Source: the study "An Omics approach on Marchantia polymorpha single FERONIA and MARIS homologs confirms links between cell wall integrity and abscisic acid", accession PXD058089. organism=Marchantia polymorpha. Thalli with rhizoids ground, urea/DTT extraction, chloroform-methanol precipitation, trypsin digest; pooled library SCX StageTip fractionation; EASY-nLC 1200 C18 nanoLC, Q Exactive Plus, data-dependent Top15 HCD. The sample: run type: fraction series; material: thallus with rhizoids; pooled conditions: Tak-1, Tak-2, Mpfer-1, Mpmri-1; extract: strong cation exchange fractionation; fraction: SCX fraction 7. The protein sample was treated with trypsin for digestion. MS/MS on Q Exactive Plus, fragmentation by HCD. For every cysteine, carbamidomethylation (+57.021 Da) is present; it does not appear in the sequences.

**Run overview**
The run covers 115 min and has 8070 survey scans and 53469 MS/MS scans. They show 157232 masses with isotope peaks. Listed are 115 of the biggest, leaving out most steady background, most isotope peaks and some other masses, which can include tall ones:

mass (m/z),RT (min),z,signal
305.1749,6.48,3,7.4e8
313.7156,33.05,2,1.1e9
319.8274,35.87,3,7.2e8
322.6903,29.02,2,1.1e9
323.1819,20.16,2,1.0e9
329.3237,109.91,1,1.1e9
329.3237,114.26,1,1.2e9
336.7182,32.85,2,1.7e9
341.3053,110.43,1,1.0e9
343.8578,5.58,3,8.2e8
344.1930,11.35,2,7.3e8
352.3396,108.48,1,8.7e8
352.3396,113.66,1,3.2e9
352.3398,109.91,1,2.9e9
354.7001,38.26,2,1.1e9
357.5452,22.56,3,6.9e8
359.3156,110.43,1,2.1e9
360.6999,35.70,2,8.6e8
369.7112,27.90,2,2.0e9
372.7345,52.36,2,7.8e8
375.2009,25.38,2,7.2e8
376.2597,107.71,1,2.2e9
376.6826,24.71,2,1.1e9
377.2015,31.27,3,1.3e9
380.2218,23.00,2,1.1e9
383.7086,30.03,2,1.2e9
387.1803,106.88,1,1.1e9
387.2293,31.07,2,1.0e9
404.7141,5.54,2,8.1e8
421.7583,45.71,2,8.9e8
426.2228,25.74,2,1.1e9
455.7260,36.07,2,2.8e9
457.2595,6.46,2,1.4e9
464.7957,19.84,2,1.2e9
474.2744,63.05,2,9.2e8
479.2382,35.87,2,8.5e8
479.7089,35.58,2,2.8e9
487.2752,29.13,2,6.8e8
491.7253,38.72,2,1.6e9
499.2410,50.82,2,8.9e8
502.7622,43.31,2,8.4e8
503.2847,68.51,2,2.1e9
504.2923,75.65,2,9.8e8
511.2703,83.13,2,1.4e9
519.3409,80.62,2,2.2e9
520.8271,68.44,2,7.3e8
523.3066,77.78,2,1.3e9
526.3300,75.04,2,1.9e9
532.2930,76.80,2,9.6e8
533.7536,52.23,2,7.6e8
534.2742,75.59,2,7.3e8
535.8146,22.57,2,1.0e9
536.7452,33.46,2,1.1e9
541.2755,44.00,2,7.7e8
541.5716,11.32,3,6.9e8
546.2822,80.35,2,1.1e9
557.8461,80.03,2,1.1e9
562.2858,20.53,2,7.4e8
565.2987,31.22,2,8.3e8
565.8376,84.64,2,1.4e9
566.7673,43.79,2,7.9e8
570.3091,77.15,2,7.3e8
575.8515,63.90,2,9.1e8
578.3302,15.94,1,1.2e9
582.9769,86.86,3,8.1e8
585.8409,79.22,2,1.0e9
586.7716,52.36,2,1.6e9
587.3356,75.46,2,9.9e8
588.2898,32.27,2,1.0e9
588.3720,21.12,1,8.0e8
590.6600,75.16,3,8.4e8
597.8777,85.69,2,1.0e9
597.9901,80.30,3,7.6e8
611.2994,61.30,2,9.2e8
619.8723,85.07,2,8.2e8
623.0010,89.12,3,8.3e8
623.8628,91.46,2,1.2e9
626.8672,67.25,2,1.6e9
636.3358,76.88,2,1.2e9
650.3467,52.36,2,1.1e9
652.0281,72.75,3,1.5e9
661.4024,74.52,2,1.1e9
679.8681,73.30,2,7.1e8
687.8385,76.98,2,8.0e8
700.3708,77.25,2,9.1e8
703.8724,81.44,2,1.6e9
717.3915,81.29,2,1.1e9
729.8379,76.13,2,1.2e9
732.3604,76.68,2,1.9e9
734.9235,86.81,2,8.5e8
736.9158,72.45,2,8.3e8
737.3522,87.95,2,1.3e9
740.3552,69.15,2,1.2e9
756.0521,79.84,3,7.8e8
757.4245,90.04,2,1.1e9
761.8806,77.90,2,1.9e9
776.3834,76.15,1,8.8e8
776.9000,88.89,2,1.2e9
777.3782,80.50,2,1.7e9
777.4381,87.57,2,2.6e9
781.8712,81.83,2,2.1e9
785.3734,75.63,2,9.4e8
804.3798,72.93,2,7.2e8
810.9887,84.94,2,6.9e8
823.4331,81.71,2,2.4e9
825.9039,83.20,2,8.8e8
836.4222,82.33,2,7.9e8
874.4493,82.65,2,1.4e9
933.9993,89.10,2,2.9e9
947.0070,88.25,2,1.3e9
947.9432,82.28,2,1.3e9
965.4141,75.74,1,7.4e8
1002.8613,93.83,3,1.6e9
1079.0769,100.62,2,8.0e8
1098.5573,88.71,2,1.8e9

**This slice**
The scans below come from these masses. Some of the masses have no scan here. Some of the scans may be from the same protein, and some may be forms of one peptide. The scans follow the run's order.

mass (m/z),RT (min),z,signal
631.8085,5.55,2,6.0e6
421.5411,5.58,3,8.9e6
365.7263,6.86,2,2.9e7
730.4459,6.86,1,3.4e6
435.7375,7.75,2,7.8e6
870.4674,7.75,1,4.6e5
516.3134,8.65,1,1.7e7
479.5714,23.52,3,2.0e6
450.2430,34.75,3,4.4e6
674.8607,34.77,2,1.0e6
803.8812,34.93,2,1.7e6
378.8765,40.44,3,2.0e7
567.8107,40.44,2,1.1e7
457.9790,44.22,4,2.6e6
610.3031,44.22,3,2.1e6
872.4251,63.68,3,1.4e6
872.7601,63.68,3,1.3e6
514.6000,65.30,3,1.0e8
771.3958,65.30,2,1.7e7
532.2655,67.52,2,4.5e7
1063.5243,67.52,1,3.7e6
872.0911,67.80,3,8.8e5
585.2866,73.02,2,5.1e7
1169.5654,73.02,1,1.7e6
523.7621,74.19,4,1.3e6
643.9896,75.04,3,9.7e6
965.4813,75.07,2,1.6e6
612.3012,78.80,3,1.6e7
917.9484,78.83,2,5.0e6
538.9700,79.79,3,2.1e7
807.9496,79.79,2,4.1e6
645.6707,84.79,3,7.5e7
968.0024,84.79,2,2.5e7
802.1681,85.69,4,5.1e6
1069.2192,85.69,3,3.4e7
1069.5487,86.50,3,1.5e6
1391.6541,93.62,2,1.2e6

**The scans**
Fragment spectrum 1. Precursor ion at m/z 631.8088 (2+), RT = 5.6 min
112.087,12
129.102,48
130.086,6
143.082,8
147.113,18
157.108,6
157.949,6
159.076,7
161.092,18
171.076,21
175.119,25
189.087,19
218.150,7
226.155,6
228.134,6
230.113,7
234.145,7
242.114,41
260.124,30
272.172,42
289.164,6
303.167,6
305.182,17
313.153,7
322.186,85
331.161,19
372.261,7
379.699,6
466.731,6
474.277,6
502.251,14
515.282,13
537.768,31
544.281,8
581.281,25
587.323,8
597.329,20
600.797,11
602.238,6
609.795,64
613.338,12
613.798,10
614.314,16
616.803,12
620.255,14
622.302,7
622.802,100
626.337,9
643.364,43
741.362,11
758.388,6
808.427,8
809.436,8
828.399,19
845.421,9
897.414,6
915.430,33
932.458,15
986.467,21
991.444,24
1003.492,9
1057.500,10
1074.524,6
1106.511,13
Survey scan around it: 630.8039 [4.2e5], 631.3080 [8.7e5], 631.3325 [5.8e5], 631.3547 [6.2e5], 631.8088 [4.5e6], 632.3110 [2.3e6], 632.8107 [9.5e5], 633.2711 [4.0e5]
Peptide candidates:
1. TSAASSDSQRPR (very strong, 99%)
Annotation:
mz,ion
112.09,Imm-R-NH3
143.08,int(AA)
157.11,y1-H2O
159.08,int(SA)
161.09,a2
171.08,b2-H2O
175.12,y1
189.09,b2
230.11,int(SAA)
242.11,b3-H2O
260.12,b3
272.17,y2
303.17,a4
313.15,b4-H2O
331.16,b4
379.70,y6(2+)
466.73,y8(2+)
502.25,y9(2+)
537.77,y10(2+)
581.28,y11(2+)
602.24,b7-H2O
620.26,b7
622.80,prec-H2O(2+)
626.34,y5-NH3
643.36,y5
741.36,y6-NH3
758.39,y6
828.40,y7-NH3
845.42,y7
915.43,y8-NH3
932.46,y8
986.47,y9-NH3
991.44,b10
1003.49,y9
1057.50,y10-NH3
1074.52,y10

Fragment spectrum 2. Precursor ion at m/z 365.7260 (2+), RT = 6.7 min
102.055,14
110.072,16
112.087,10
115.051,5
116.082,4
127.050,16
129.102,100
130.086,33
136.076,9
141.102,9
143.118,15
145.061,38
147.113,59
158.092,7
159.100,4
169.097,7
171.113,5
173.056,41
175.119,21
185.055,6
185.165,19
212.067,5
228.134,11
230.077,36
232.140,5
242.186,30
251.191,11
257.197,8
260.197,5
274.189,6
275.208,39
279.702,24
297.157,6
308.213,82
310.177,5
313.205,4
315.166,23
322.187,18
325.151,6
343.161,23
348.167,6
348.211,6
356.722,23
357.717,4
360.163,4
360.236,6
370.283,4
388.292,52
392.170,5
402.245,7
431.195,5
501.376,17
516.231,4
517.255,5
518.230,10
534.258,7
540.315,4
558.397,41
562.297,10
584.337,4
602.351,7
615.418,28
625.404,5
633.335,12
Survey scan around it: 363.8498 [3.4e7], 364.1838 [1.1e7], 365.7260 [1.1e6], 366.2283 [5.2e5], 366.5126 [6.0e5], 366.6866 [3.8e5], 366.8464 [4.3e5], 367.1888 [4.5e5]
Peptide candidates:
1. DGGIIKK (very strong, 99%)
Annotation:
mz,ion
115.05,int(GG)
129.10,y1-H2O
130.09,y1-NH3
143.12,int(GI-CO)
145.06,a2
147.11,y1
171.11,int(GI)
173.06,b2
212.07,b3-H2O
228.13,int(GGI)
230.08,b3
242.19,int(IK)
251.19,y4(2+)
257.20,y2-H2O
275.21,y2
279.70,y5(2+)
308.21,y6(2+)
315.17,a4
325.15,b4-H2O
343.16,b4
356.72,prec-H2O(2+)
370.28,y3-H2O
388.29,y3
501.38,y4
558.40,y5
584.34,b6
615.42,y6

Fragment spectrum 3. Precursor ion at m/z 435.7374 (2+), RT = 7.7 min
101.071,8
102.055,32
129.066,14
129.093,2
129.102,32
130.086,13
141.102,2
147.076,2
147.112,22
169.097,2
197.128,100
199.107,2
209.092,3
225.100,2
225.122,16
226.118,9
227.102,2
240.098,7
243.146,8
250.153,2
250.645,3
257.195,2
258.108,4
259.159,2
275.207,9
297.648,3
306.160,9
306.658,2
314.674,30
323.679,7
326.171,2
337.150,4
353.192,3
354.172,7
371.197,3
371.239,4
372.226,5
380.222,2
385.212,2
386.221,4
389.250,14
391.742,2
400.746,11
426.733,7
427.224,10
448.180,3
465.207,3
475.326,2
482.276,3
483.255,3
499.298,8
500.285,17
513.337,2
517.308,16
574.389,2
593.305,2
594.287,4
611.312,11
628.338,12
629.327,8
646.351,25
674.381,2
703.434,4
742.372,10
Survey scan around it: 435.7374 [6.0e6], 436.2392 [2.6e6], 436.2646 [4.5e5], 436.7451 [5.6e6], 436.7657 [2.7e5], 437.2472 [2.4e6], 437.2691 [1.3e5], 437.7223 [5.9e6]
Peptide candidates:
1. [Gln->pyro-Glu]-QIEQNKK (very strong, 99%)
Annotation:
mz,ion
101.07,Imm-Q
102.06,Imm-E
129.10,y1-H2O
130.09,y1-NH3
147.11,y1
197.13,a2
225.12,b2
240.10,int(EQ-H2O)
243.15,int(NK)
250.65,y4-NH3(2+)
257.20,y2-H2O
258.11,int(EQ)
259.16,y4(2+)
275.21,y2
314.67,y5-H2O(2+)
323.68,y5(2+)
326.17,a3
371.24,y3-H2O
372.23,y3-NH3
380.22,y6(2+)
389.25,y3
426.73,prec-H2O(2+)
427.22,prec-NH3(2+)
499.30,y4-H2O
500.29,y4-NH3
517.31,y4
628.34,y5-H2O
629.33,y5-NH3
646.35,y5

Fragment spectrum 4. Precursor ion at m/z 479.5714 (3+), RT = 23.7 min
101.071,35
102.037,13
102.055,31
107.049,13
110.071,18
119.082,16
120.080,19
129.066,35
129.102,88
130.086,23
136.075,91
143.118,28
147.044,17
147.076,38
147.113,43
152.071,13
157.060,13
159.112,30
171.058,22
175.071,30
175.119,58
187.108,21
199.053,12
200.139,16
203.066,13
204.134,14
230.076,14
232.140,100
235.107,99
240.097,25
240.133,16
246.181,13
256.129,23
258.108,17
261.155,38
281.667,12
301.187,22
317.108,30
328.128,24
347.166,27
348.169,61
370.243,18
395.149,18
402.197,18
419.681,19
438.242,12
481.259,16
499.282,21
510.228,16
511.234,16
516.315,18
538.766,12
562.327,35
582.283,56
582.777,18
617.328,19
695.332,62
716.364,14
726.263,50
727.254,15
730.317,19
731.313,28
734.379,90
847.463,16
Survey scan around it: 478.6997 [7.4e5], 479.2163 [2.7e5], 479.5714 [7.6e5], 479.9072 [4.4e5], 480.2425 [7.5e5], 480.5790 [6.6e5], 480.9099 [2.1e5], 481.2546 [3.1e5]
Peptide candidates:
1. SSVSDNIGDTGTKR (very strong, 99%)
Annotation:
mz,ion
147.08,a2
157.06,b2-H2O
175.07,b2
175.12,y1
256.13,b3-H2O
281.67,y5(2+)
317.11,int(SDN)
481.26,y9(2+)
538.77,y10(2+)
562.33,y5
582.28,y11(2+)
716.36,y7-H2O
734.38,y7
847.46,y8

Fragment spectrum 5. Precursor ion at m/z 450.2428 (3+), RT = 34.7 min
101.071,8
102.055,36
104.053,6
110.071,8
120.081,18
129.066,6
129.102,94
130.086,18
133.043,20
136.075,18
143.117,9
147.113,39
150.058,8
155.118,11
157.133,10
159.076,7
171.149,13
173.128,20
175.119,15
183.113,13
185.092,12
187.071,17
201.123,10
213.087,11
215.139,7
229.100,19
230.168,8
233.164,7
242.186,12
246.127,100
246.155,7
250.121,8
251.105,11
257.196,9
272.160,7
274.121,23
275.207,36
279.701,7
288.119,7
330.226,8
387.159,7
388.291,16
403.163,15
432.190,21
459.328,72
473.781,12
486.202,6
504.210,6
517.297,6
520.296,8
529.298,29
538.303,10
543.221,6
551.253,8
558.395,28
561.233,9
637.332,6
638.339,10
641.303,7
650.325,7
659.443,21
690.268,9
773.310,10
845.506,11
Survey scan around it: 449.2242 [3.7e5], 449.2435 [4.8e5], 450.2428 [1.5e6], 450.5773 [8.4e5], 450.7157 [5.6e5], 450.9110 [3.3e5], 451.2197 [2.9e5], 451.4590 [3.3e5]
Peptide candidates:
1. CIETGETVAIKK (very strong, 99%)
Annotation:
mz,ion
102.06,Imm-E
129.10,y1-H2O
130.09,y1-NH3
133.04,a1
147.11,y1
159.08,int(TG)
173.13,int(TV-CO)
183.11,int(TV-H2O)
187.07,int(GE)
201.12,int(TV)
230.17,y4(2+)
242.19,int(IK)
246.13,a2
257.20,y2-H2O
272.16,int(TVA)
274.12,b2
275.21,y2
279.70,y5(2+)
288.12,int(ETG)
330.23,y6(2+)
388.29,y3
403.16,b3
459.33,y4
473.78,y9(2+)
486.20,b4-H2O
504.21,b4
529.30,y10-H2O(2+)
538.30,y10(2+)
543.22,b5-H2O
558.40,y5
561.23,b5
659.44,y6
690.27,b6
773.31,b7-H2O
845.51,y8

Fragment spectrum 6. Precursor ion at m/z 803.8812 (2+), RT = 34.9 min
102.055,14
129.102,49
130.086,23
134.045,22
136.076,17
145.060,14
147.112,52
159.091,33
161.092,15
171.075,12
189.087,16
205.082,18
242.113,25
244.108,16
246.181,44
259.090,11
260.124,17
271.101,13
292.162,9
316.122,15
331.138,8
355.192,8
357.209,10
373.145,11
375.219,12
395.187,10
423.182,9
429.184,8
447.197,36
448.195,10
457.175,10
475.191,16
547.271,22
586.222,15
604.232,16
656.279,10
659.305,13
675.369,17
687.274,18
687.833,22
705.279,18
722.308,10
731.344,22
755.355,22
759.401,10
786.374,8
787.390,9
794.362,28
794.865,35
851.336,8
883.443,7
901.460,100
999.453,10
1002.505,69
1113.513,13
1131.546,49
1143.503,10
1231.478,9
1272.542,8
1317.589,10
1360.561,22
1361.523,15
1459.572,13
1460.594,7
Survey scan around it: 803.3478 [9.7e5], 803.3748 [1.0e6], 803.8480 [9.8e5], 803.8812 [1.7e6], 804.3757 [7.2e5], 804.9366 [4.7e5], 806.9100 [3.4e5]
Peptide candidates:
1. SGSGWETPEKGDEVK via the M+1 peak (strong, 90%)
Annotation:
mz,ion
102.06,Imm-E
129.10,y1-H2O
130.09,y1-NH3
145.06,b2
147.11,y1
159.09,Imm-W
244.11,int(GW)
246.18,y2
271.10,b4-H2O
331.14,int(SGW)
357.21,y3-H2O
375.22,y3
447.20,a5
457.18,b5-H2O
475.19,b5
547.27,y5
586.22,b6-H2O
604.23,b6
675.37,y6
687.27,b7-H2O
687.83,y12(2+)
705.28,b7
731.34,y13(2+)
787.39,y7-NH3
794.36,prec-H2O(2+)
794.87,prec-NH3(2+)
883.44,y8-H2O
901.46,y8
1002.51,y9
1131.55,y10
1360.56,b13

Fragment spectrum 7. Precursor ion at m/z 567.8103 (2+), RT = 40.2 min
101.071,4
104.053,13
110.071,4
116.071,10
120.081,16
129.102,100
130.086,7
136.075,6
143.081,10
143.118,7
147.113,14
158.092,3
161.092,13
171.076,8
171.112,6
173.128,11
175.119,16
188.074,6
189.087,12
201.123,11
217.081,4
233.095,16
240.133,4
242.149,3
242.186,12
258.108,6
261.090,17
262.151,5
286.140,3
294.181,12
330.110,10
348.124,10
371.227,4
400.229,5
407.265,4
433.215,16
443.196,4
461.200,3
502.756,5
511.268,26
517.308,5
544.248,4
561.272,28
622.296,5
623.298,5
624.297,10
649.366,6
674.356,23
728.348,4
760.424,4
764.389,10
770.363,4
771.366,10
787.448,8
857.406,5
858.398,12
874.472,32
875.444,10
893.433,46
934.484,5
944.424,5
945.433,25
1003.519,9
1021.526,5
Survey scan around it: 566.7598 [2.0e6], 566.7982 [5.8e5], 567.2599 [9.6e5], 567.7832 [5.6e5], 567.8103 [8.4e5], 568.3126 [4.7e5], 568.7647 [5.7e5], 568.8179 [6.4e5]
Peptide candidates:
1. LKEDGNALFK (very strong, 99%)
Annotation:
mz,ion
120.08,Imm-F
129.10,y1-H2O
130.09,y1-NH3
147.11,y1
242.19,b2
294.18,y2
371.23,b3
407.27,y3
502.76,y9-NH3(2+)
511.27,y9(2+)
649.37,y6
728.35,b7
764.39,y7
893.43,y8
1003.52,y9-H2O
1021.53,y9

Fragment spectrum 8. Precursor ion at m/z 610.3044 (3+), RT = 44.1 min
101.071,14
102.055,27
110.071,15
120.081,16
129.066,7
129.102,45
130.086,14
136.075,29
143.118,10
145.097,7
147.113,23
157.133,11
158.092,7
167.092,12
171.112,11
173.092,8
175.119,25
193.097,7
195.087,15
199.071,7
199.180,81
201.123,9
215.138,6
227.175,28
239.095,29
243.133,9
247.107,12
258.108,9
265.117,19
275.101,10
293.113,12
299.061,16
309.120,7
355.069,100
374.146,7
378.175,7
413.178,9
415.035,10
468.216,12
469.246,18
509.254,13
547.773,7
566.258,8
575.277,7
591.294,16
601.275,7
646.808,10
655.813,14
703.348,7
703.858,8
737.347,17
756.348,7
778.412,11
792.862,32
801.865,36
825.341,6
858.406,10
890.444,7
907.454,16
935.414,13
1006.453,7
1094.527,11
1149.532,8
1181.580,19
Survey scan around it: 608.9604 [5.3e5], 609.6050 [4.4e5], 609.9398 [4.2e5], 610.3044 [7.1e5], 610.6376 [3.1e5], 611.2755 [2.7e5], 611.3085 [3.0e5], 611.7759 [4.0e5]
Peptide candidates:
1. LIEYESGFDDEQKKK (very strong, 99%)
Annotation:
mz,ion
101.07,Imm-Q
102.06,Imm-E
120.08,Imm-F
129.10,y1-H2O
130.09,y1-NH3
136.08,Imm-Y
147.11,y1
199.18,a2
227.18,b2
547.77,y9(2+)
591.29,y10(2+)
646.81,y11-H2O(2+)
655.81,y11(2+)
737.35,y12(2+)
792.86,y13-H2O(2+)
801.87,y13(2+)
858.41,y14(2+)
890.44,y7
1094.53,y9
1181.58,y10

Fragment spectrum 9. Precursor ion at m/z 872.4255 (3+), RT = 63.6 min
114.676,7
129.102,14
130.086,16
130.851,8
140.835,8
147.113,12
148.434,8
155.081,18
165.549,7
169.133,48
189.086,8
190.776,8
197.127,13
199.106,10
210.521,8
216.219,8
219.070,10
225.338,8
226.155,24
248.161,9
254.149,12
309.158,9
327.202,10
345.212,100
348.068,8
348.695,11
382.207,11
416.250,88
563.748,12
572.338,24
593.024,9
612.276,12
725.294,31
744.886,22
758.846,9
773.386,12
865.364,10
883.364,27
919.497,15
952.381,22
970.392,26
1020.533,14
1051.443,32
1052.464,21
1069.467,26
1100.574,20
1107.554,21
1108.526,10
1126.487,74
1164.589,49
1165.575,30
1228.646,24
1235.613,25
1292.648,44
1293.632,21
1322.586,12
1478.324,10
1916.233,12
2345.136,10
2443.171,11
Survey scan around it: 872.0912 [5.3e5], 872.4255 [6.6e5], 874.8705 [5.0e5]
Peptide candidates:
1. GAEQHMASASVGPVGAGSTSM[Oxidation]LGVAPTK via the M+1 peak (very strong, 99%)
Annotation:
mz,ion
129.10,y1-H2O
130.09,y1-NH3
147.11,y1
155.08,int(GP)
169.13,int(PV-CO)
189.09,int(ST)
197.13,int(PV)
199.11,int(PT)
248.16,y2
254.15,int(VGP)
327.20,y3-H2O
345.21,y3
382.21,int(PVGAG)
416.25,y4
563.75,b12(2+)
572.34,y6
612.28,b13(2+)
725.29,b7
744.89,y16(2+)
773.39,y17(2+)
865.36,b9-H2O
883.36,b9
919.50,y9
952.38,b10-H2O
970.39,b10
1020.53,y10
1051.44,b11-H2O
1069.47,b11
1107.55,y11
1126.49,b12
1164.59,y12
1228.65,y14-CH4SO
1235.61,y13
1292.65,y14

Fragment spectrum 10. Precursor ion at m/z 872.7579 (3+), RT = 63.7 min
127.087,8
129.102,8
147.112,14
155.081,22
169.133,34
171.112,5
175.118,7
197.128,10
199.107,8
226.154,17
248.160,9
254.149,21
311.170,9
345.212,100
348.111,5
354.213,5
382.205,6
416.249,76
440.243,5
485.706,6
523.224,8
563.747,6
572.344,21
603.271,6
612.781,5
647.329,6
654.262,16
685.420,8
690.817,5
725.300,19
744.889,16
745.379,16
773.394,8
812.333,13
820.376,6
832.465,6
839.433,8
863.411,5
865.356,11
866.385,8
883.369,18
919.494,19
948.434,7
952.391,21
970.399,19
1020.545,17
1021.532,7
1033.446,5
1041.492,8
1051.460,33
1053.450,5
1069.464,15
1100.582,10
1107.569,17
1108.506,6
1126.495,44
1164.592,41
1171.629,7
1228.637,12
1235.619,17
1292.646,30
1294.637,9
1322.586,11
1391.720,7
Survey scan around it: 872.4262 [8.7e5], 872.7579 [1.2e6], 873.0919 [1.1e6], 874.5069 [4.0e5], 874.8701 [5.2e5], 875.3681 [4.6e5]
Peptide candidates:
1. GAEQHMASASVGPVGAGSTSM[Oxidation]LGVAPTK via the M+2 peak (very strong, 99%)
Annotation:
mz,ion
127.09,int(GP-CO)
129.10,y1-H2O
147.11,y1
155.08,int(GP)
169.13,int(PV-CO)
171.11,int(LG)
197.13,int(PV)
199.11,int(PT)
248.16,y2
254.15,int(VGP)
311.17,int(GPVG)
345.21,y3
382.21,int(PVGAG)
416.25,y4
485.71,b10(2+)
523.22,b5
563.75,b12(2+)
572.34,y6
603.27,b13-H2O(2+)
654.26,b6
685.42,y7
725.30,b7
744.89,y16(2+)
773.39,y17(2+)
812.33,b8
832.47,y8
865.36,b9-H2O
883.37,b9
919.49,y9
952.39,b10-H2O
970.40,b10
1020.55,y10
1051.46,b11-H2O
1069.46,b11
1107.57,y11
1126.50,b12
1164.59,y12
1171.63,y13-CH4SO
1235.62,y13
1292.65,y14
1391.72,y15

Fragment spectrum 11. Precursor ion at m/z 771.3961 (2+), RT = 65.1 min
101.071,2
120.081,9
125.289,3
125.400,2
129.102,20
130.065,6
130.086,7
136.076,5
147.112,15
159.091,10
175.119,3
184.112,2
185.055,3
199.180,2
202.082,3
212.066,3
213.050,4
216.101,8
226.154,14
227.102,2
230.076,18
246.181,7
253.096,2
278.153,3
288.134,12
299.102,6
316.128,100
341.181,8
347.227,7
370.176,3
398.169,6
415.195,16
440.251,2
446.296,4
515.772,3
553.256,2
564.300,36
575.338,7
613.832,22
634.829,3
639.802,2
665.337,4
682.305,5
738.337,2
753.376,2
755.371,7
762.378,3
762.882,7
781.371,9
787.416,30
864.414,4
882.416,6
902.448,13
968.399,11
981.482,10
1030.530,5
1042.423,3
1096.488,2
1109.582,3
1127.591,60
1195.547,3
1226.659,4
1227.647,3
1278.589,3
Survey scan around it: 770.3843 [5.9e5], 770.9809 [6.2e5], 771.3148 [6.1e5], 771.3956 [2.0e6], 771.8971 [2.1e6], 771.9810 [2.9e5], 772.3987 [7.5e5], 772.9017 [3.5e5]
Peptide candidates:
1. WEVPKDPDEVTVK (very strong, 99%)
Annotation:
mz,ion
129.10,y1-H2O
130.09,y1-NH3
147.11,y1
159.09,Imm-W
226.15,int(PK)
246.18,y2
288.13,a2
316.13,b2
341.18,int(PKD)
347.23,y3
415.20,b3
440.25,int(VPKD)
446.30,y4
515.77,y9(2+)
553.26,int(PKDPD)
564.30,y10(2+)
575.34,y5
613.83,y11(2+)
639.80,b11-H2O(2+)
682.31,int(PKDPDE)
738.34,b6-NH3
755.37,b6
762.88,prec-NH3(2+)
787.42,y7
902.45,y8
1030.53,y9
1096.49,b9
1109.58,y10-H2O
1127.59,y10
1226.66,y11
1278.59,b11-H2O

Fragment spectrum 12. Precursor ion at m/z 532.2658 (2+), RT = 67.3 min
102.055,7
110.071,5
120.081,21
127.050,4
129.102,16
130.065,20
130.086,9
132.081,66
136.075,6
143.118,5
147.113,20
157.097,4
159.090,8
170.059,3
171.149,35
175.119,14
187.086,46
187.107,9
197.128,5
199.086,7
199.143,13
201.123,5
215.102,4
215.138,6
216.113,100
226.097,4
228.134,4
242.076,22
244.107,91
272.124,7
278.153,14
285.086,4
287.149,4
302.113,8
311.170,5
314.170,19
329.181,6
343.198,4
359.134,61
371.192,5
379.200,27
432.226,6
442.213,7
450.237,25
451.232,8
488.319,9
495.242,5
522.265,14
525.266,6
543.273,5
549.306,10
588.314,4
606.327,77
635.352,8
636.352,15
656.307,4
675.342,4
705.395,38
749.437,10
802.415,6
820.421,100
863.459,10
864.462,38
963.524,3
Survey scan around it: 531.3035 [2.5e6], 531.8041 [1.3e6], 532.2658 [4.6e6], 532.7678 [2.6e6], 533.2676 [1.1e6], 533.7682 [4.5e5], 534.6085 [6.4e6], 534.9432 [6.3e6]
Peptide candidates:
1. GWDVGVATMK (very strong, 99%)
Annotation:
mz,ion
129.10,y1-H2O
130.09,y1-NH3
147.11,y1
157.10,int(VG)
159.09,Imm-W
187.11,int(DV-CO)
215.10,int(DV)
216.11,a2
226.10,b2-H2O
228.13,int(GVA)
244.11,b2
272.12,int(DVG)
278.15,y2
302.11,int(WD)
329.18,int(GVAT)
359.13,b3
371.19,int(DVGV)
379.20,y3
432.23,y4-H2O
450.24,y4
495.24,y9-NH3(2+)
549.31,y5
588.31,y6-H2O
606.33,y6
705.40,y7
802.42,y8-H2O
820.42,y8

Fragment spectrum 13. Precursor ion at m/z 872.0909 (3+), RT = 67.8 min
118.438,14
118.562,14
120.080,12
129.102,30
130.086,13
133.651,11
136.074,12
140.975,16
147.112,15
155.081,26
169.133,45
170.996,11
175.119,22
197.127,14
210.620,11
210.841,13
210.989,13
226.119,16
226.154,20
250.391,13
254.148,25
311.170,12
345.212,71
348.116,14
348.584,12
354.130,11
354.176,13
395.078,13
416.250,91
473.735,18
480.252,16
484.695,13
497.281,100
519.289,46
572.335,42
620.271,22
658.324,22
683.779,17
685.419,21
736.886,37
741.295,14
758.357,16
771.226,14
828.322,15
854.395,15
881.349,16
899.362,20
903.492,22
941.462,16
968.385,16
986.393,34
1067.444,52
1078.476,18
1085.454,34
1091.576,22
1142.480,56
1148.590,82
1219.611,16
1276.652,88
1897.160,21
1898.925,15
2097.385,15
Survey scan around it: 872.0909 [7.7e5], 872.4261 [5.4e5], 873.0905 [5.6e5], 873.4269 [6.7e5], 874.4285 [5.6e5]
Peptide candidates:
1. GAEQHM[Oxidation]ASASVGPVGAGSTSMLGVAPTK (very strong, 99%)
Annotation:
mz,ion
129.10,y1-H2O
130.09,y1-NH3
147.11,y1
155.08,int(GP)
169.13,int(PV-CO)
197.13,int(PV)
254.15,int(VGP)
311.17,int(GPVG)
345.21,y3
416.25,y4
484.70,b10-H2O(2+)
572.34,y6
620.27,b13(2+)
685.42,y7
736.89,y16(2+)
741.30,b7
828.32,b8
881.35,b9-H2O
899.36,b9
903.49,y9
968.39,b10-H2O
986.39,b10
1067.44,b11-H2O
1085.45,b11
1091.58,y11
1142.48,b12
1148.59,y12
1219.61,y13
1276.65,y14

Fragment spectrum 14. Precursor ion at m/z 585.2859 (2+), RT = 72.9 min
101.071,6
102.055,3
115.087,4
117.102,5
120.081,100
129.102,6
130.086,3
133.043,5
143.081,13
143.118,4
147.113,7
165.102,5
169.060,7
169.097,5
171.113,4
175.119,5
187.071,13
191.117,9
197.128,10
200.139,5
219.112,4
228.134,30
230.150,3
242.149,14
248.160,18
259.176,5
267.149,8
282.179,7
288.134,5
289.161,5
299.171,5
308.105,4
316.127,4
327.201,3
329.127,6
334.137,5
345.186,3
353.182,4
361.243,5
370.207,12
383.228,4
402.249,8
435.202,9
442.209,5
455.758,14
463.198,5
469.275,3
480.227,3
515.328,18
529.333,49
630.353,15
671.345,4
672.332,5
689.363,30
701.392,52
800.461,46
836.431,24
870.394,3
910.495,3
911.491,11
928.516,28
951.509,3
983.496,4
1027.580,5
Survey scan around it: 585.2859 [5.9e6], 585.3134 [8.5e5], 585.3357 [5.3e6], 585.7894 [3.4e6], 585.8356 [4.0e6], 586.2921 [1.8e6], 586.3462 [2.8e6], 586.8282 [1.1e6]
Peptide candidates:
1. EGFFCPAITK (very strong, 99%)
Annotation:
mz,ion
102.06,a1
120.08,Imm-F
129.10,y1-H2O
130.09,y1-NH3
133.04,Imm-C(cam)
147.11,y1
169.06,b2-H2O
169.10,int(PA)
187.07,b2
230.15,y2-H2O
248.16,y2
282.18,int(PAI)
308.11,int(FC)
316.13,b3-H2O
329.13,int(CPA)
334.14,b3
345.19,y6(2+)
361.24,y3
383.23,int(PAIT)
442.21,int(CPAI)
463.20,b4-H2O
529.33,y5
672.33,y6-NH3
689.36,y6
836.43,y7
983.50,y8
Another precursor seems to contribute: AAVQVADILNR, 2+, precursor 585.34. Ions: b2 143.08, y1 175.12, b3 242.15, y2 289.16, b4 370.21, b5 469.28, y4 515.33, y5 630.35, y6 701.39, y7 800.46, y8 928.52, y9 1027.58

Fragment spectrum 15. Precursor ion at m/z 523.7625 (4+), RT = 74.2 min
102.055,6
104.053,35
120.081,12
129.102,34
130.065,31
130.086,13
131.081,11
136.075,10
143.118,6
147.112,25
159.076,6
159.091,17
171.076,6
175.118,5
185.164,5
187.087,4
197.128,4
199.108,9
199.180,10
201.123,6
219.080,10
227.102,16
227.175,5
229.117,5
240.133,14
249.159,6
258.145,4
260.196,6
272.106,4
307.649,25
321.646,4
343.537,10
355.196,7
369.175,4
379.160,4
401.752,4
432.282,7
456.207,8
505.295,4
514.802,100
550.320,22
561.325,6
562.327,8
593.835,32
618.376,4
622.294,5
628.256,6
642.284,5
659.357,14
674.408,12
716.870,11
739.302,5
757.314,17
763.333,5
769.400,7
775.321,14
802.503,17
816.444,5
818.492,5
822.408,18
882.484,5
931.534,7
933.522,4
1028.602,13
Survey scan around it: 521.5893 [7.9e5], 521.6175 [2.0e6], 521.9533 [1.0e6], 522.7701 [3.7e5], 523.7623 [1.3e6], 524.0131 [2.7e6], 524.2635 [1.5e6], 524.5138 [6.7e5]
Peptide candidates:
1. EKESWDMSAPEKIETAIK (very strong, 99%)
Annotation:
mz,ion
102.06,a1
104.05,Imm-M
129.10,y1-H2O
130.09,y1-NH3
131.08,int(SA-CO)
147.11,y1
159.08,int(SA)
159.09,Imm-W
199.11,int(PE-CO)
219.08,int(MS)
227.10,int(PE)
240.13,b2-H2O
258.15,b2
260.20,y2
321.65,b5-H2O(2+)
343.54,y9(3+)
355.20,int(PEK)
369.18,b3-H2O
379.16,b6-H2O(2+)
401.75,y7(2+)
432.28,y4
456.21,b4-H2O
514.80,y9(2+)
550.32,y10(2+)
561.33,y5
593.84,y11(2+)
642.28,b5-H2O
659.36,y12(2+)
674.41,y6
716.87,y13(2+)
757.31,b6-H2O
775.32,b6
802.50,y7
931.53,y8
1028.60,y9

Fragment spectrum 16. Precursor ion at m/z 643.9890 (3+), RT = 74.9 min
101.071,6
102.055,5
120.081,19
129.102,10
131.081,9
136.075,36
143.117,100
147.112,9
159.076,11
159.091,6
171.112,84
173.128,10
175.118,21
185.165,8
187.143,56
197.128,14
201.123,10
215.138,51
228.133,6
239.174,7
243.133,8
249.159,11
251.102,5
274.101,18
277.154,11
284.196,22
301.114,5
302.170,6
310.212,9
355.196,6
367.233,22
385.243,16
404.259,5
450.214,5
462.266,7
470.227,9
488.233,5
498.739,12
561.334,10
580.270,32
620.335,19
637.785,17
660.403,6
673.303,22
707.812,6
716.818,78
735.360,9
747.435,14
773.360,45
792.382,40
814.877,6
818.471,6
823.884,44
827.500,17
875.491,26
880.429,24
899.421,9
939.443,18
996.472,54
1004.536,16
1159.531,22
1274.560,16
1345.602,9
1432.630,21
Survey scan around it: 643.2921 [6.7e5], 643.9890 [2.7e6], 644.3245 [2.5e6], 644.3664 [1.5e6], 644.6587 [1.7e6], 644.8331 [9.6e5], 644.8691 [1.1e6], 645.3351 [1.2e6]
Peptide candidates:
1. AVITISADYGFGDSETKR (very strong, 99%)
Annotation:
mz,ion
102.06,Imm-E
120.08,Imm-F
131.08,int(SA-CO)
136.08,Imm-Y
143.12,a2
159.08,int(SA)
171.11,b2
173.13,int(IS-CO)
175.12,y1
187.14,int(IT-CO)
197.13,int(IT-H2O)
201.12,int(IS)
215.14,int(IT)
274.10,int(SAD)
284.20,b3
302.17,int(TIS)
367.23,b4-H2O
385.24,b4
404.26,y3
470.23,y8(2+)
498.74,y9(2+)
580.27,y10(2+)
620.34,y5
637.79,y11(2+)
673.30,y12(2+)
707.81,y13-H2O(2+)
716.82,y13(2+)
735.36,y6
773.36,y14(2+)
792.38,y7
814.88,y15-H2O(2+)
823.88,y15(2+)
880.43,y16(2+)
939.44,y8
996.47,y9
1159.53,y10
1274.56,y11
1345.60,y12
1432.63,y13
Another precursor seems to contribute: LGLEGASVVISSR, 2+, precursor 644.37. Ions: y4 462.27, y5 561.33, y6 660.40, y7 747.44, y8 818.47, y9 875.49, y10 1004.54

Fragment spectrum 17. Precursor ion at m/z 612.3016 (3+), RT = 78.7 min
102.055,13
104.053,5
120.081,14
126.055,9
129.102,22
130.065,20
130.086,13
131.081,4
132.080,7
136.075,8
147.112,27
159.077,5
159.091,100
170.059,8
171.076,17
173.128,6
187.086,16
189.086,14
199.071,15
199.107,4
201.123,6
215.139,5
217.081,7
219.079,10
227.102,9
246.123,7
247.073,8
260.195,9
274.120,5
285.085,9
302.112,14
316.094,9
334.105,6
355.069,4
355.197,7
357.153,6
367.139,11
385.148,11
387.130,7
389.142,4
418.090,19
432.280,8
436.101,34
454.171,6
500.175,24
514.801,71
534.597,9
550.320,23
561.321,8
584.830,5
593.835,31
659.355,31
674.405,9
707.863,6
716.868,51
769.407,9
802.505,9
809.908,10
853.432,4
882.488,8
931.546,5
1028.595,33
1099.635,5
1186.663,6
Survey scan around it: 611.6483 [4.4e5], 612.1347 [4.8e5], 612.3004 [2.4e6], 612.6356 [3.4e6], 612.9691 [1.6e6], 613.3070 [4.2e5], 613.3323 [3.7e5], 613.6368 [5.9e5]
Against scan 15, the neutral mass is about 257.14 Da lighter. Recurring here: scan 15's y7, y8, y9, y9(2+), y10(2+), y11(2+), y12(2+) and y13(2+).
Peptide candidates:
1. ESWDMSAPEKIETAIK (very strong, 99%)
Annotation:
mz,ion
102.06,a1
104.05,Imm-M
129.10,y1-H2O
130.09,y1-NH3
131.08,int(SA-CO)
147.11,y1
159.08,int(SA)
159.09,Imm-W
189.09,a2
199.07,b2-H2O
199.11,int(PE-CO)
217.08,b2
219.08,int(MS)
227.10,int(PE)
247.07,int(DM)
260.20,y2
302.11,int(WD)
316.09,int(DMS-H2O)
334.11,int(DMS)
355.20,int(PEK)
385.15,b3-H2O
389.14,int(SWD)
432.28,y4
500.18,b4-H2O
514.80,y9(2+)
550.32,y10(2+)
561.32,y5
584.83,y11-H2O(2+)
593.84,y11(2+)
659.36,y12(2+)
674.41,y6
707.86,y13-H2O(2+)
716.87,y13(2+)
802.51,y7
809.91,y14(2+)
931.55,y8
1028.60,y9
1099.64,y10
1186.66,y11

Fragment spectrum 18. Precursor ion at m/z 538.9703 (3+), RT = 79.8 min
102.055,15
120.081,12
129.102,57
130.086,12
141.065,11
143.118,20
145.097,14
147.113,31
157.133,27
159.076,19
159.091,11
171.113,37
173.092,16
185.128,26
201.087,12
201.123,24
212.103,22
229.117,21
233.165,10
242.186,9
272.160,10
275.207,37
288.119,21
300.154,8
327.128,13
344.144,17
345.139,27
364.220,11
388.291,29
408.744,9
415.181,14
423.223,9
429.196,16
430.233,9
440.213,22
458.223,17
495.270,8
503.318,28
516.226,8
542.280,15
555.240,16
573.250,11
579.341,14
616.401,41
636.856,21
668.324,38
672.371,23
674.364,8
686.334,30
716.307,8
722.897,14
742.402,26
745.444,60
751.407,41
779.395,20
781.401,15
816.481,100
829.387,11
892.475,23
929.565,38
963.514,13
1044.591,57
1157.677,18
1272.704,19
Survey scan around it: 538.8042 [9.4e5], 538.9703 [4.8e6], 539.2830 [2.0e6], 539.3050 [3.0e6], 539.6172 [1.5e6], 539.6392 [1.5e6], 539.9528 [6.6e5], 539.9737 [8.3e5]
Peptide candidates:
1. IGTADLDLAELDIKK (very strong, 99%)
Annotation:
mz,ion
102.06,Imm-E
129.10,y1-H2O
130.09,y1-NH3
141.07,int(GT-H2O)
143.12,a2
145.10,int(TA-CO)
147.11,y1
157.13,int(LA-CO)
159.08,int(GT)
171.11,b2
173.09,int(TA)
185.13,int(LA)
201.09,int(AE)
201.12,int(DL-CO)
229.12,int(DL)
242.19,int(IK)
272.16,b3
275.21,y2
288.12,int(TAD)
300.15,int(ADL)
344.14,int(DLD)
345.14,int(GTAD)
364.22,y6-H2O(2+)
388.29,y3
408.74,y7(2+)
415.18,int(ADLD)
429.20,int(DLAE)
440.21,b5-H2O
458.22,b5
503.32,y4
579.34,y10(2+)
616.40,y5
636.86,y11(2+)
668.32,b7-H2O
672.37,y12(2+)
686.33,b7
722.90,y13(2+)
742.40,y14-H2O(2+)
745.44,y6
751.41,y14(2+)
781.40,b8-H2O
816.48,y7
929.57,y8
1044.59,y9
1157.68,y10
1272.70,y11

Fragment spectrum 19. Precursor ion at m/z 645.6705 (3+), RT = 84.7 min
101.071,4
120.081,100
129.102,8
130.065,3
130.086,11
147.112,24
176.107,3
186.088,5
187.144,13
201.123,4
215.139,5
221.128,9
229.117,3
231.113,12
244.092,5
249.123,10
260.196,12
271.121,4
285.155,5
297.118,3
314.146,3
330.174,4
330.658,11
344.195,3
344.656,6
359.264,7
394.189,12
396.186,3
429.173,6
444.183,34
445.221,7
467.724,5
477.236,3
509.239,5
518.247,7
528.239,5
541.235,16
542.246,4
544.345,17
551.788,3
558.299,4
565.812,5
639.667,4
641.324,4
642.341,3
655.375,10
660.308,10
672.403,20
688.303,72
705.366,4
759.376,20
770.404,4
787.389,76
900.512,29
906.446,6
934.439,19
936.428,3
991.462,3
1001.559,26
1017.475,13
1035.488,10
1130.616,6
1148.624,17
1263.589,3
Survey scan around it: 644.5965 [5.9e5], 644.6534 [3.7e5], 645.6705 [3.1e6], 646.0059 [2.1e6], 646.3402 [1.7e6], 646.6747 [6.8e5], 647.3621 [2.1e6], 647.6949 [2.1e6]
Peptide candidates:
1. DRGDPFVFTLDQGQVIK (very strong, 99%)
Annotation:
mz,ion
101.07,Imm-Q
120.08,Imm-F
129.10,y1-H2O
130.09,y1-NH3
147.11,y1
186.09,int(QG)
187.14,int(TL-CO)
201.12,int(LD-CO)
215.14,int(TL)
221.13,int(FT-CO)
229.12,int(LD)
231.11,int(FT-H2O)
244.09,int(DQ)
249.12,int(FT)
260.20,y2
271.12,b5(2+)
285.16,int(GQV)
314.15,int(QGQ)
344.20,int(PFV)
344.66,b6(2+)
359.26,y3
394.19,b7(2+)
429.17,int(DQGQ)
444.18,b4
467.72,b8(2+)
477.24,int(FTLD)
509.24,b9-H2O(2+)
518.25,b9(2+)
541.24,b5
544.35,y5
565.81,y10-H2O(2+)
639.67,prec-H2O(3+)
655.38,y6-NH3
660.31,a6
672.40,y6
688.30,b6
770.40,y7-NH3
900.51,y8
906.45,a8
934.44,b8
1001.56,y9
1017.48,b9-H2O
1035.49,b9
1130.62,y10-H2O
1148.62,y10
1263.59,b11

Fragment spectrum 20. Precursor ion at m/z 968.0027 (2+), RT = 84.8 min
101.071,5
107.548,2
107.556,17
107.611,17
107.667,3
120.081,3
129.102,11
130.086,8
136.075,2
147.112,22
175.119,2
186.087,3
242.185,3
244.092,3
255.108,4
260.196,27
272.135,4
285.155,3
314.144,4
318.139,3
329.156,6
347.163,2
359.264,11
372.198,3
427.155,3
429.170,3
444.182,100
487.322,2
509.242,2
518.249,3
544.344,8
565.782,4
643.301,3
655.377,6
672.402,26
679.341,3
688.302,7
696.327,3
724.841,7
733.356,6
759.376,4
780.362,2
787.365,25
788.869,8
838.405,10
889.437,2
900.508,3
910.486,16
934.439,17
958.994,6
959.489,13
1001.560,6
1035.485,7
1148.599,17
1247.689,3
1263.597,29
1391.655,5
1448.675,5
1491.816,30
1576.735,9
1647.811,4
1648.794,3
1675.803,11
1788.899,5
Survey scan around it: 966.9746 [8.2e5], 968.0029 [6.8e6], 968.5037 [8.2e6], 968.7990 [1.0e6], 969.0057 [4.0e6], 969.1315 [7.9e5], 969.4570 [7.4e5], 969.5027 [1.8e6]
Same neutral mass as scan 19, in a different charge state and at about the same time. Recurring here: that scan's b11, y1, y2, y3, y5, y6, y8 and y9.
Peptide candidates:
1. DRGDPFVFTLDQGQVIK (very strong, 99%)
Annotation:
mz,ion
101.07,Imm-Q
120.08,Imm-F
129.10,y1-H2O
130.09,y1-NH3
147.11,y1
186.09,int(QG)
242.19,y2-H2O
244.09,int(DQ)
255.11,b2-NH3
260.20,y2
272.14,b2
285.16,int(GQV)
314.14,int(QGQ)
329.16,b3
359.26,y3
427.16,b4-NH3
429.17,int(DQGQ)
444.18,b4
487.32,y4
509.24,b9-H2O(2+)
518.25,b9(2+)
544.34,y5
565.78,b10-H2O(2+)
655.38,y6-NH3
672.40,y6
688.30,b6
696.33,b12(2+)
724.84,b13(2+)
759.38,a7
780.36,b14-NH3(2+)
787.37,b7
788.87,b14(2+)
838.41,b15(2+)
900.51,y8
910.49,y16(2+)
934.44,b8
958.99,prec-H2O(2+)
959.49,prec-NH3(2+)
1001.56,y9
1035.49,b9
1247.69,y11
1263.60,b11
1391.66,b12
1448.68,b13
1491.82,y13
1576.74,b14
1647.81,a15
1675.80,b15
1788.90,b16

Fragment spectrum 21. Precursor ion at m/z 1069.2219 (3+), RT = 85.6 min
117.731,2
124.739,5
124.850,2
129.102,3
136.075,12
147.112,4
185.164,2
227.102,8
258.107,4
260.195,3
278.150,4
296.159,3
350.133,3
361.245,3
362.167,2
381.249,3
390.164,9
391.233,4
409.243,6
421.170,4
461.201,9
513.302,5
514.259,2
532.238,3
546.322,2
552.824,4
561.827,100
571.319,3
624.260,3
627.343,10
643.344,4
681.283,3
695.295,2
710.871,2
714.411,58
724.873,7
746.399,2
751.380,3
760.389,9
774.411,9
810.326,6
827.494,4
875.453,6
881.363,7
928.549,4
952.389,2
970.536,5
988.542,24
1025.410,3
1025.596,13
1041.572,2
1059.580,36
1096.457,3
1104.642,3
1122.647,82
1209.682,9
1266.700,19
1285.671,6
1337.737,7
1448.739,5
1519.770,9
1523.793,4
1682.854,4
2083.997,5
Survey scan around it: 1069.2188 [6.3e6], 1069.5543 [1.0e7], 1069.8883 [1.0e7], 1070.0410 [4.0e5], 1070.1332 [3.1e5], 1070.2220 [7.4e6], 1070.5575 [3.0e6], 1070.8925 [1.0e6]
Peptide candidates:
1. KGEQAIFTIAPEYAYGEAGSPPTIPANATLK (very strong, 99%)
Annotation:
mz,ion
129.10,y1-H2O
136.08,Imm-Y
147.11,y1
227.10,int(PE)
258.11,int(EQ)
260.20,y2
278.15,int(PPT-H2O)
296.16,int(PPT)
350.13,int(YGE)
361.25,y3
390.16,int(PEY)
409.24,int(PPTI)
421.17,int(AYGE)
461.20,int(APEY)
513.30,y10(2+)
514.26,b5
546.32,y5
552.82,y11-H2O(2+)
561.83,y11(2+)
624.26,int(PEYAY)
627.34,b6
643.34,b12(2+)
681.28,int(PEYAYG)
714.41,y7
724.87,b13(2+)
751.38,b14-H2O(2+)
760.39,b14(2+)
774.41,b7
827.49,y8
875.45,b8
928.55,y9
970.54,b9-H2O
988.54,b9
1025.60,y10
1041.57,b10-H2O
1059.58,b10
1104.64,y11-H2O
1122.65,y11
1209.68,y12
1266.70,y13
1285.67,b12
1337.74,y14
1448.74,b13
1519.77,b14
1523.79,y16
2084.00,b20

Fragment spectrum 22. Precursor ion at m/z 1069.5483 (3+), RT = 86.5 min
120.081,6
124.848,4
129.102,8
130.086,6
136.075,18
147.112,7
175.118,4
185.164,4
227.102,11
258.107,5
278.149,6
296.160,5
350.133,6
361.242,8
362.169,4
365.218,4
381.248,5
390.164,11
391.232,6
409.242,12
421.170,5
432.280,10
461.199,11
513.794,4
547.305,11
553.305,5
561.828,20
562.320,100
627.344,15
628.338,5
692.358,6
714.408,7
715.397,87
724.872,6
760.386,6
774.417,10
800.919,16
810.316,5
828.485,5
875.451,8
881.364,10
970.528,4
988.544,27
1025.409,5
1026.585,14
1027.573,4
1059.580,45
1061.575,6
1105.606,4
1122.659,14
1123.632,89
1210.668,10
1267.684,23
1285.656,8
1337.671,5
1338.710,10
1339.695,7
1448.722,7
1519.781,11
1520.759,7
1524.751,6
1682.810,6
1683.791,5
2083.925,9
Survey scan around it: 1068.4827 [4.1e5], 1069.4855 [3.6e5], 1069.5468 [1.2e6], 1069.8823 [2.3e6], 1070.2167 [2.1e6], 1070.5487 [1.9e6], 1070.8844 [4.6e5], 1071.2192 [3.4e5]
Compared with scan 21, this peptide measures about 0.98 Da heavier. Shared peaks include that scan's b10, b12, b13, b13(2+), b14, b14(2+), y1 and y3. Moved by the same mass, divided by the ion's charge: that scan's y5 to 547.31, y7 to 715.40, y8 to 828.49, y10 to 1026.59, y10(2+) to 513.79.
Peptide candidates:
1. KGEQAIFTIAPEYAYGEAGSPPTIPAN[Deamidated]ATLK (very strong, 99%)
Annotation:
mz,ion
120.08,Imm-F
129.10,y1-H2O
130.09,y1-NH3
136.08,Imm-Y
147.11,y1
227.10,int(PE)
258.11,int(EQ)
278.15,int(PPT-H2O)
296.16,int(PPT)
350.13,int(YGE)
361.24,y3
390.16,int(PEY)
409.24,int(PPTI)
421.17,int(AYGE)
432.28,y4
461.20,int(APEY)
513.79,y10(2+)
547.31,y5
553.31,y11-H2O(2+)
562.32,y11(2+)
627.34,b6
715.40,y7
724.87,b13(2+)
760.39,b14(2+)
774.42,b7
828.49,y8
875.45,b8
970.53,b9-H2O
988.54,b9
1026.59,y10
1059.58,b10
1105.61,y11-H2O
1123.63,y11
1210.67,y12
1267.68,y13
1285.66,b12
1338.71,y14
1448.72,b13
1519.78,b14
1682.81,b15

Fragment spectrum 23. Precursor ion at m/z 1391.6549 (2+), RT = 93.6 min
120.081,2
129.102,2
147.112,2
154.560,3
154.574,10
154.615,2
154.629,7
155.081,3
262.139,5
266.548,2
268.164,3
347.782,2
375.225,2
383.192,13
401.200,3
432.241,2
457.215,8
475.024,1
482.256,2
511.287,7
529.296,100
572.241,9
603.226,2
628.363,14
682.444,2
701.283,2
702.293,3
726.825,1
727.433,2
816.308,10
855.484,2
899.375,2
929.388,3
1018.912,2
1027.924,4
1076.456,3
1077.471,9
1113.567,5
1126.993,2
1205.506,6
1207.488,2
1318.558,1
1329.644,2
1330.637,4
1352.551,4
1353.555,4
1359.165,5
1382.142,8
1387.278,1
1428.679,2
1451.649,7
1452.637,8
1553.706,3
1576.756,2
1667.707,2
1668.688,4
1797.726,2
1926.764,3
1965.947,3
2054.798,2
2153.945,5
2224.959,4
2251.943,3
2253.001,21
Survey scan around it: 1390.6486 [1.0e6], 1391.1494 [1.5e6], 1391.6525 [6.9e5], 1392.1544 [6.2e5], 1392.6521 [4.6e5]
Peptide candidates:
1. RGQDDEDLFEFVTDEEQVVPGLDK via the M+2 peak (weak, 55%)
2. RGQDDEDLFEFVTDEEQ[Deamidated]VVPGLDK via the M+1 peak (weak, 45%)
Either deamidation, or the instrument picked a heavier isotope.
Annotation under the best match:
mz,ion
120.08,Imm-F
129.10,y1-H2O
147.11,y1
155.08,int(PG)
262.14,y2
268.16,int(PGL)
375.23,y3
383.19,int(PGLD)
432.24,y4
457.22,b4
511.29,y5-H2O
529.30,y5
572.24,b5
628.36,y6
701.28,b6
727.43,y7
816.31,b7
855.48,y8
929.39,b8
1018.91,b17-NH3(2+)
1076.46,b9
1113.57,y10
1205.51,b10
1329.64,y12
1330.64,y12 13C
1352.55,b11
1353.56,b11 13C
1382.14,prec-NH3(2+)
1451.65,b12
1667.71,b14

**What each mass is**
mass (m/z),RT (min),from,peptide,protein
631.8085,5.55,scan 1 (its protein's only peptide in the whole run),TSAASSDSQRPR,VPS37 C-terminal domain-containing protein (A0A176VG58) (rests on one peptide)
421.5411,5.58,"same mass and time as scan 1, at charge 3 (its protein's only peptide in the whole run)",TSAASSDSQRPR,VPS37 C-terminal domain-containing protein (A0A176VG58) (rests on one peptide)
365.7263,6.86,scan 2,DGGIIKK,peptidylprolyl isomerase (A0A176W7I9)
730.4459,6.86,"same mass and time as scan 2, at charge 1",DGGIIKK,peptidylprolyl isomerase (A0A176W7I9)
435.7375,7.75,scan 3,[Gln->pyro-Glu]-QIEQNKK,peptidylprolyl isomerase (A0A176W7I9)
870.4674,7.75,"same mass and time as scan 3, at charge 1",[Gln->pyro-Glu]-QIEQNKK,peptidylprolyl isomerase (A0A176W7I9)
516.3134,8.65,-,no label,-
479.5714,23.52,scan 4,SSVSDNIGDTGTKR,non-specific serine/threonine protein kinase (A0AAF6BW00)
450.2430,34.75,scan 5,CIETGETVAIKK,non-specific serine/threonine protein kinase (A0AAF6BW00)
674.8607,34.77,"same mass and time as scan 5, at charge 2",CIETGETVAIKK,non-specific serine/threonine protein kinase (A0AAF6BW00)
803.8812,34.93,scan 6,SGSGWETPEKGDEVK via the M+1 peak,peptidylprolyl isomerase (A0A176W7I9)
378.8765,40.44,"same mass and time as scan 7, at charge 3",LKEDGNALFK,peptidylprolyl isomerase (A0A176W7I9)
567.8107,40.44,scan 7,LKEDGNALFK,peptidylprolyl isomerase (A0A176W7I9)
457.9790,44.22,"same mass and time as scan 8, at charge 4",LIEYESGFDDEQKKK,peptidylprolyl isomerase (A0A176W7I9)
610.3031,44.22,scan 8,LIEYESGFDDEQKKK,peptidylprolyl isomerase (A0A176W7I9)
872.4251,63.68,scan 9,GAEQHMASASVGPVGAGSTSM[Oxidation]LGVAPTK via the M+1 peak,non-specific serine/threonine protein kinase (A0AAF6BW00)
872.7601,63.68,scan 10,GAEQHMASASVGPVGAGSTSM[Oxidation]LGVAPTK via the M+2 peak,non-specific serine/threonine protein kinase (A0AAF6BW00)
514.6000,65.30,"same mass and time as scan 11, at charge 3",WEVPKDPDEVTVK,peptidylprolyl isomerase (A0A176W7I9)
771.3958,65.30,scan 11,WEVPKDPDEVTVK,peptidylprolyl isomerase (A0A176W7I9)
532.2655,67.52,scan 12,GWDVGVATMK,peptidylprolyl isomerase (A0A176W7I9)
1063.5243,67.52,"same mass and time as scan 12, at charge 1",GWDVGVATMK,peptidylprolyl isomerase (A0A176W7I9)
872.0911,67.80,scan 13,GAEQHM[Oxidation]ASASVGPVGAGSTSMLGVAPTK,non-specific serine/threonine protein kinase (A0AAF6BW00)
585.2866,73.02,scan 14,EGFFCPAITK,peptidylprolyl isomerase (A0A176W7I9)
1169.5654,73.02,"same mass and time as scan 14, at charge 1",EGFFCPAITK,peptidylprolyl isomerase (A0A176W7I9)
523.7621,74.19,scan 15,EKESWDMSAPEKIETAIK,peptidylprolyl isomerase (A0A176W7I9)
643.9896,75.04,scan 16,AVITISADYGFGDSETKR,peptidylprolyl isomerase (A0A176W7I9)
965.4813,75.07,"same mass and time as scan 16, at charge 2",AVITISADYGFGDSETKR,peptidylprolyl isomerase (A0A176W7I9)
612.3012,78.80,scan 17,ESWDMSAPEKIETAIK,peptidylprolyl isomerase (A0A176W7I9)
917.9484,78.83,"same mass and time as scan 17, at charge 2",ESWDMSAPEKIETAIK,peptidylprolyl isomerase (A0A176W7I9)
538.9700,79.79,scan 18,IGTADLDLAELDIKK,peptidylprolyl isomerase (A0A176W7I9)
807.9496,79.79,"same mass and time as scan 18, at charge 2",IGTADLDLAELDIKK,peptidylprolyl isomerase (A0A176W7I9)
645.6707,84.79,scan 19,DRGDPFVFTLDQGQVIK,peptidylprolyl isomerase (A0A176W7I9)
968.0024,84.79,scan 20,DRGDPFVFTLDQGQVIK,peptidylprolyl isomerase (A0A176W7I9)
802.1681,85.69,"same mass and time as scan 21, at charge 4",KGEQAIFTIAPEYAYGEAGSPPTIPANATLK,peptidylprolyl isomerase (A0A176W7I9)
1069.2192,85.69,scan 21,KGEQAIFTIAPEYAYGEAGSPPTIPANATLK,peptidylprolyl isomerase (A0A176W7I9)
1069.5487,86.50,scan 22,KGEQAIFTIAPEYAYGEAGSPPTIPAN[Deamidated]ATLK,peptidylprolyl isomerase (A0A176W7I9)
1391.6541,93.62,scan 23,RGQDDEDLFEFVTDEEQVVPGLDK via the M+2 peak (uncertain),peptidylprolyl isomerase (A0A176W7I9)

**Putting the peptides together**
- Scans 2, 3, 6, 7, 8, 11, 12, 14, 15, 16, 17, 18, 19, 20, 21, 22 and 23: 15 peptides of peptidylprolyl isomerase (AXG93_2490s1560, A0A176W7I9). These scans cover residues 52-66, 84-141, 158-164, 172-184, 209-218, 317-340, 351-368, 391-418, 435-449, 500-514 and 536-542 of its 579 residues.
- Scans 4, 5, 9, 10 and 13: 3 peptides of non-specific serine/threonine protein kinase (Mp_7g04170, A0AAF6BW00). These scans cover residues 15-28, 51-78 and 161-172 of its 478 residues.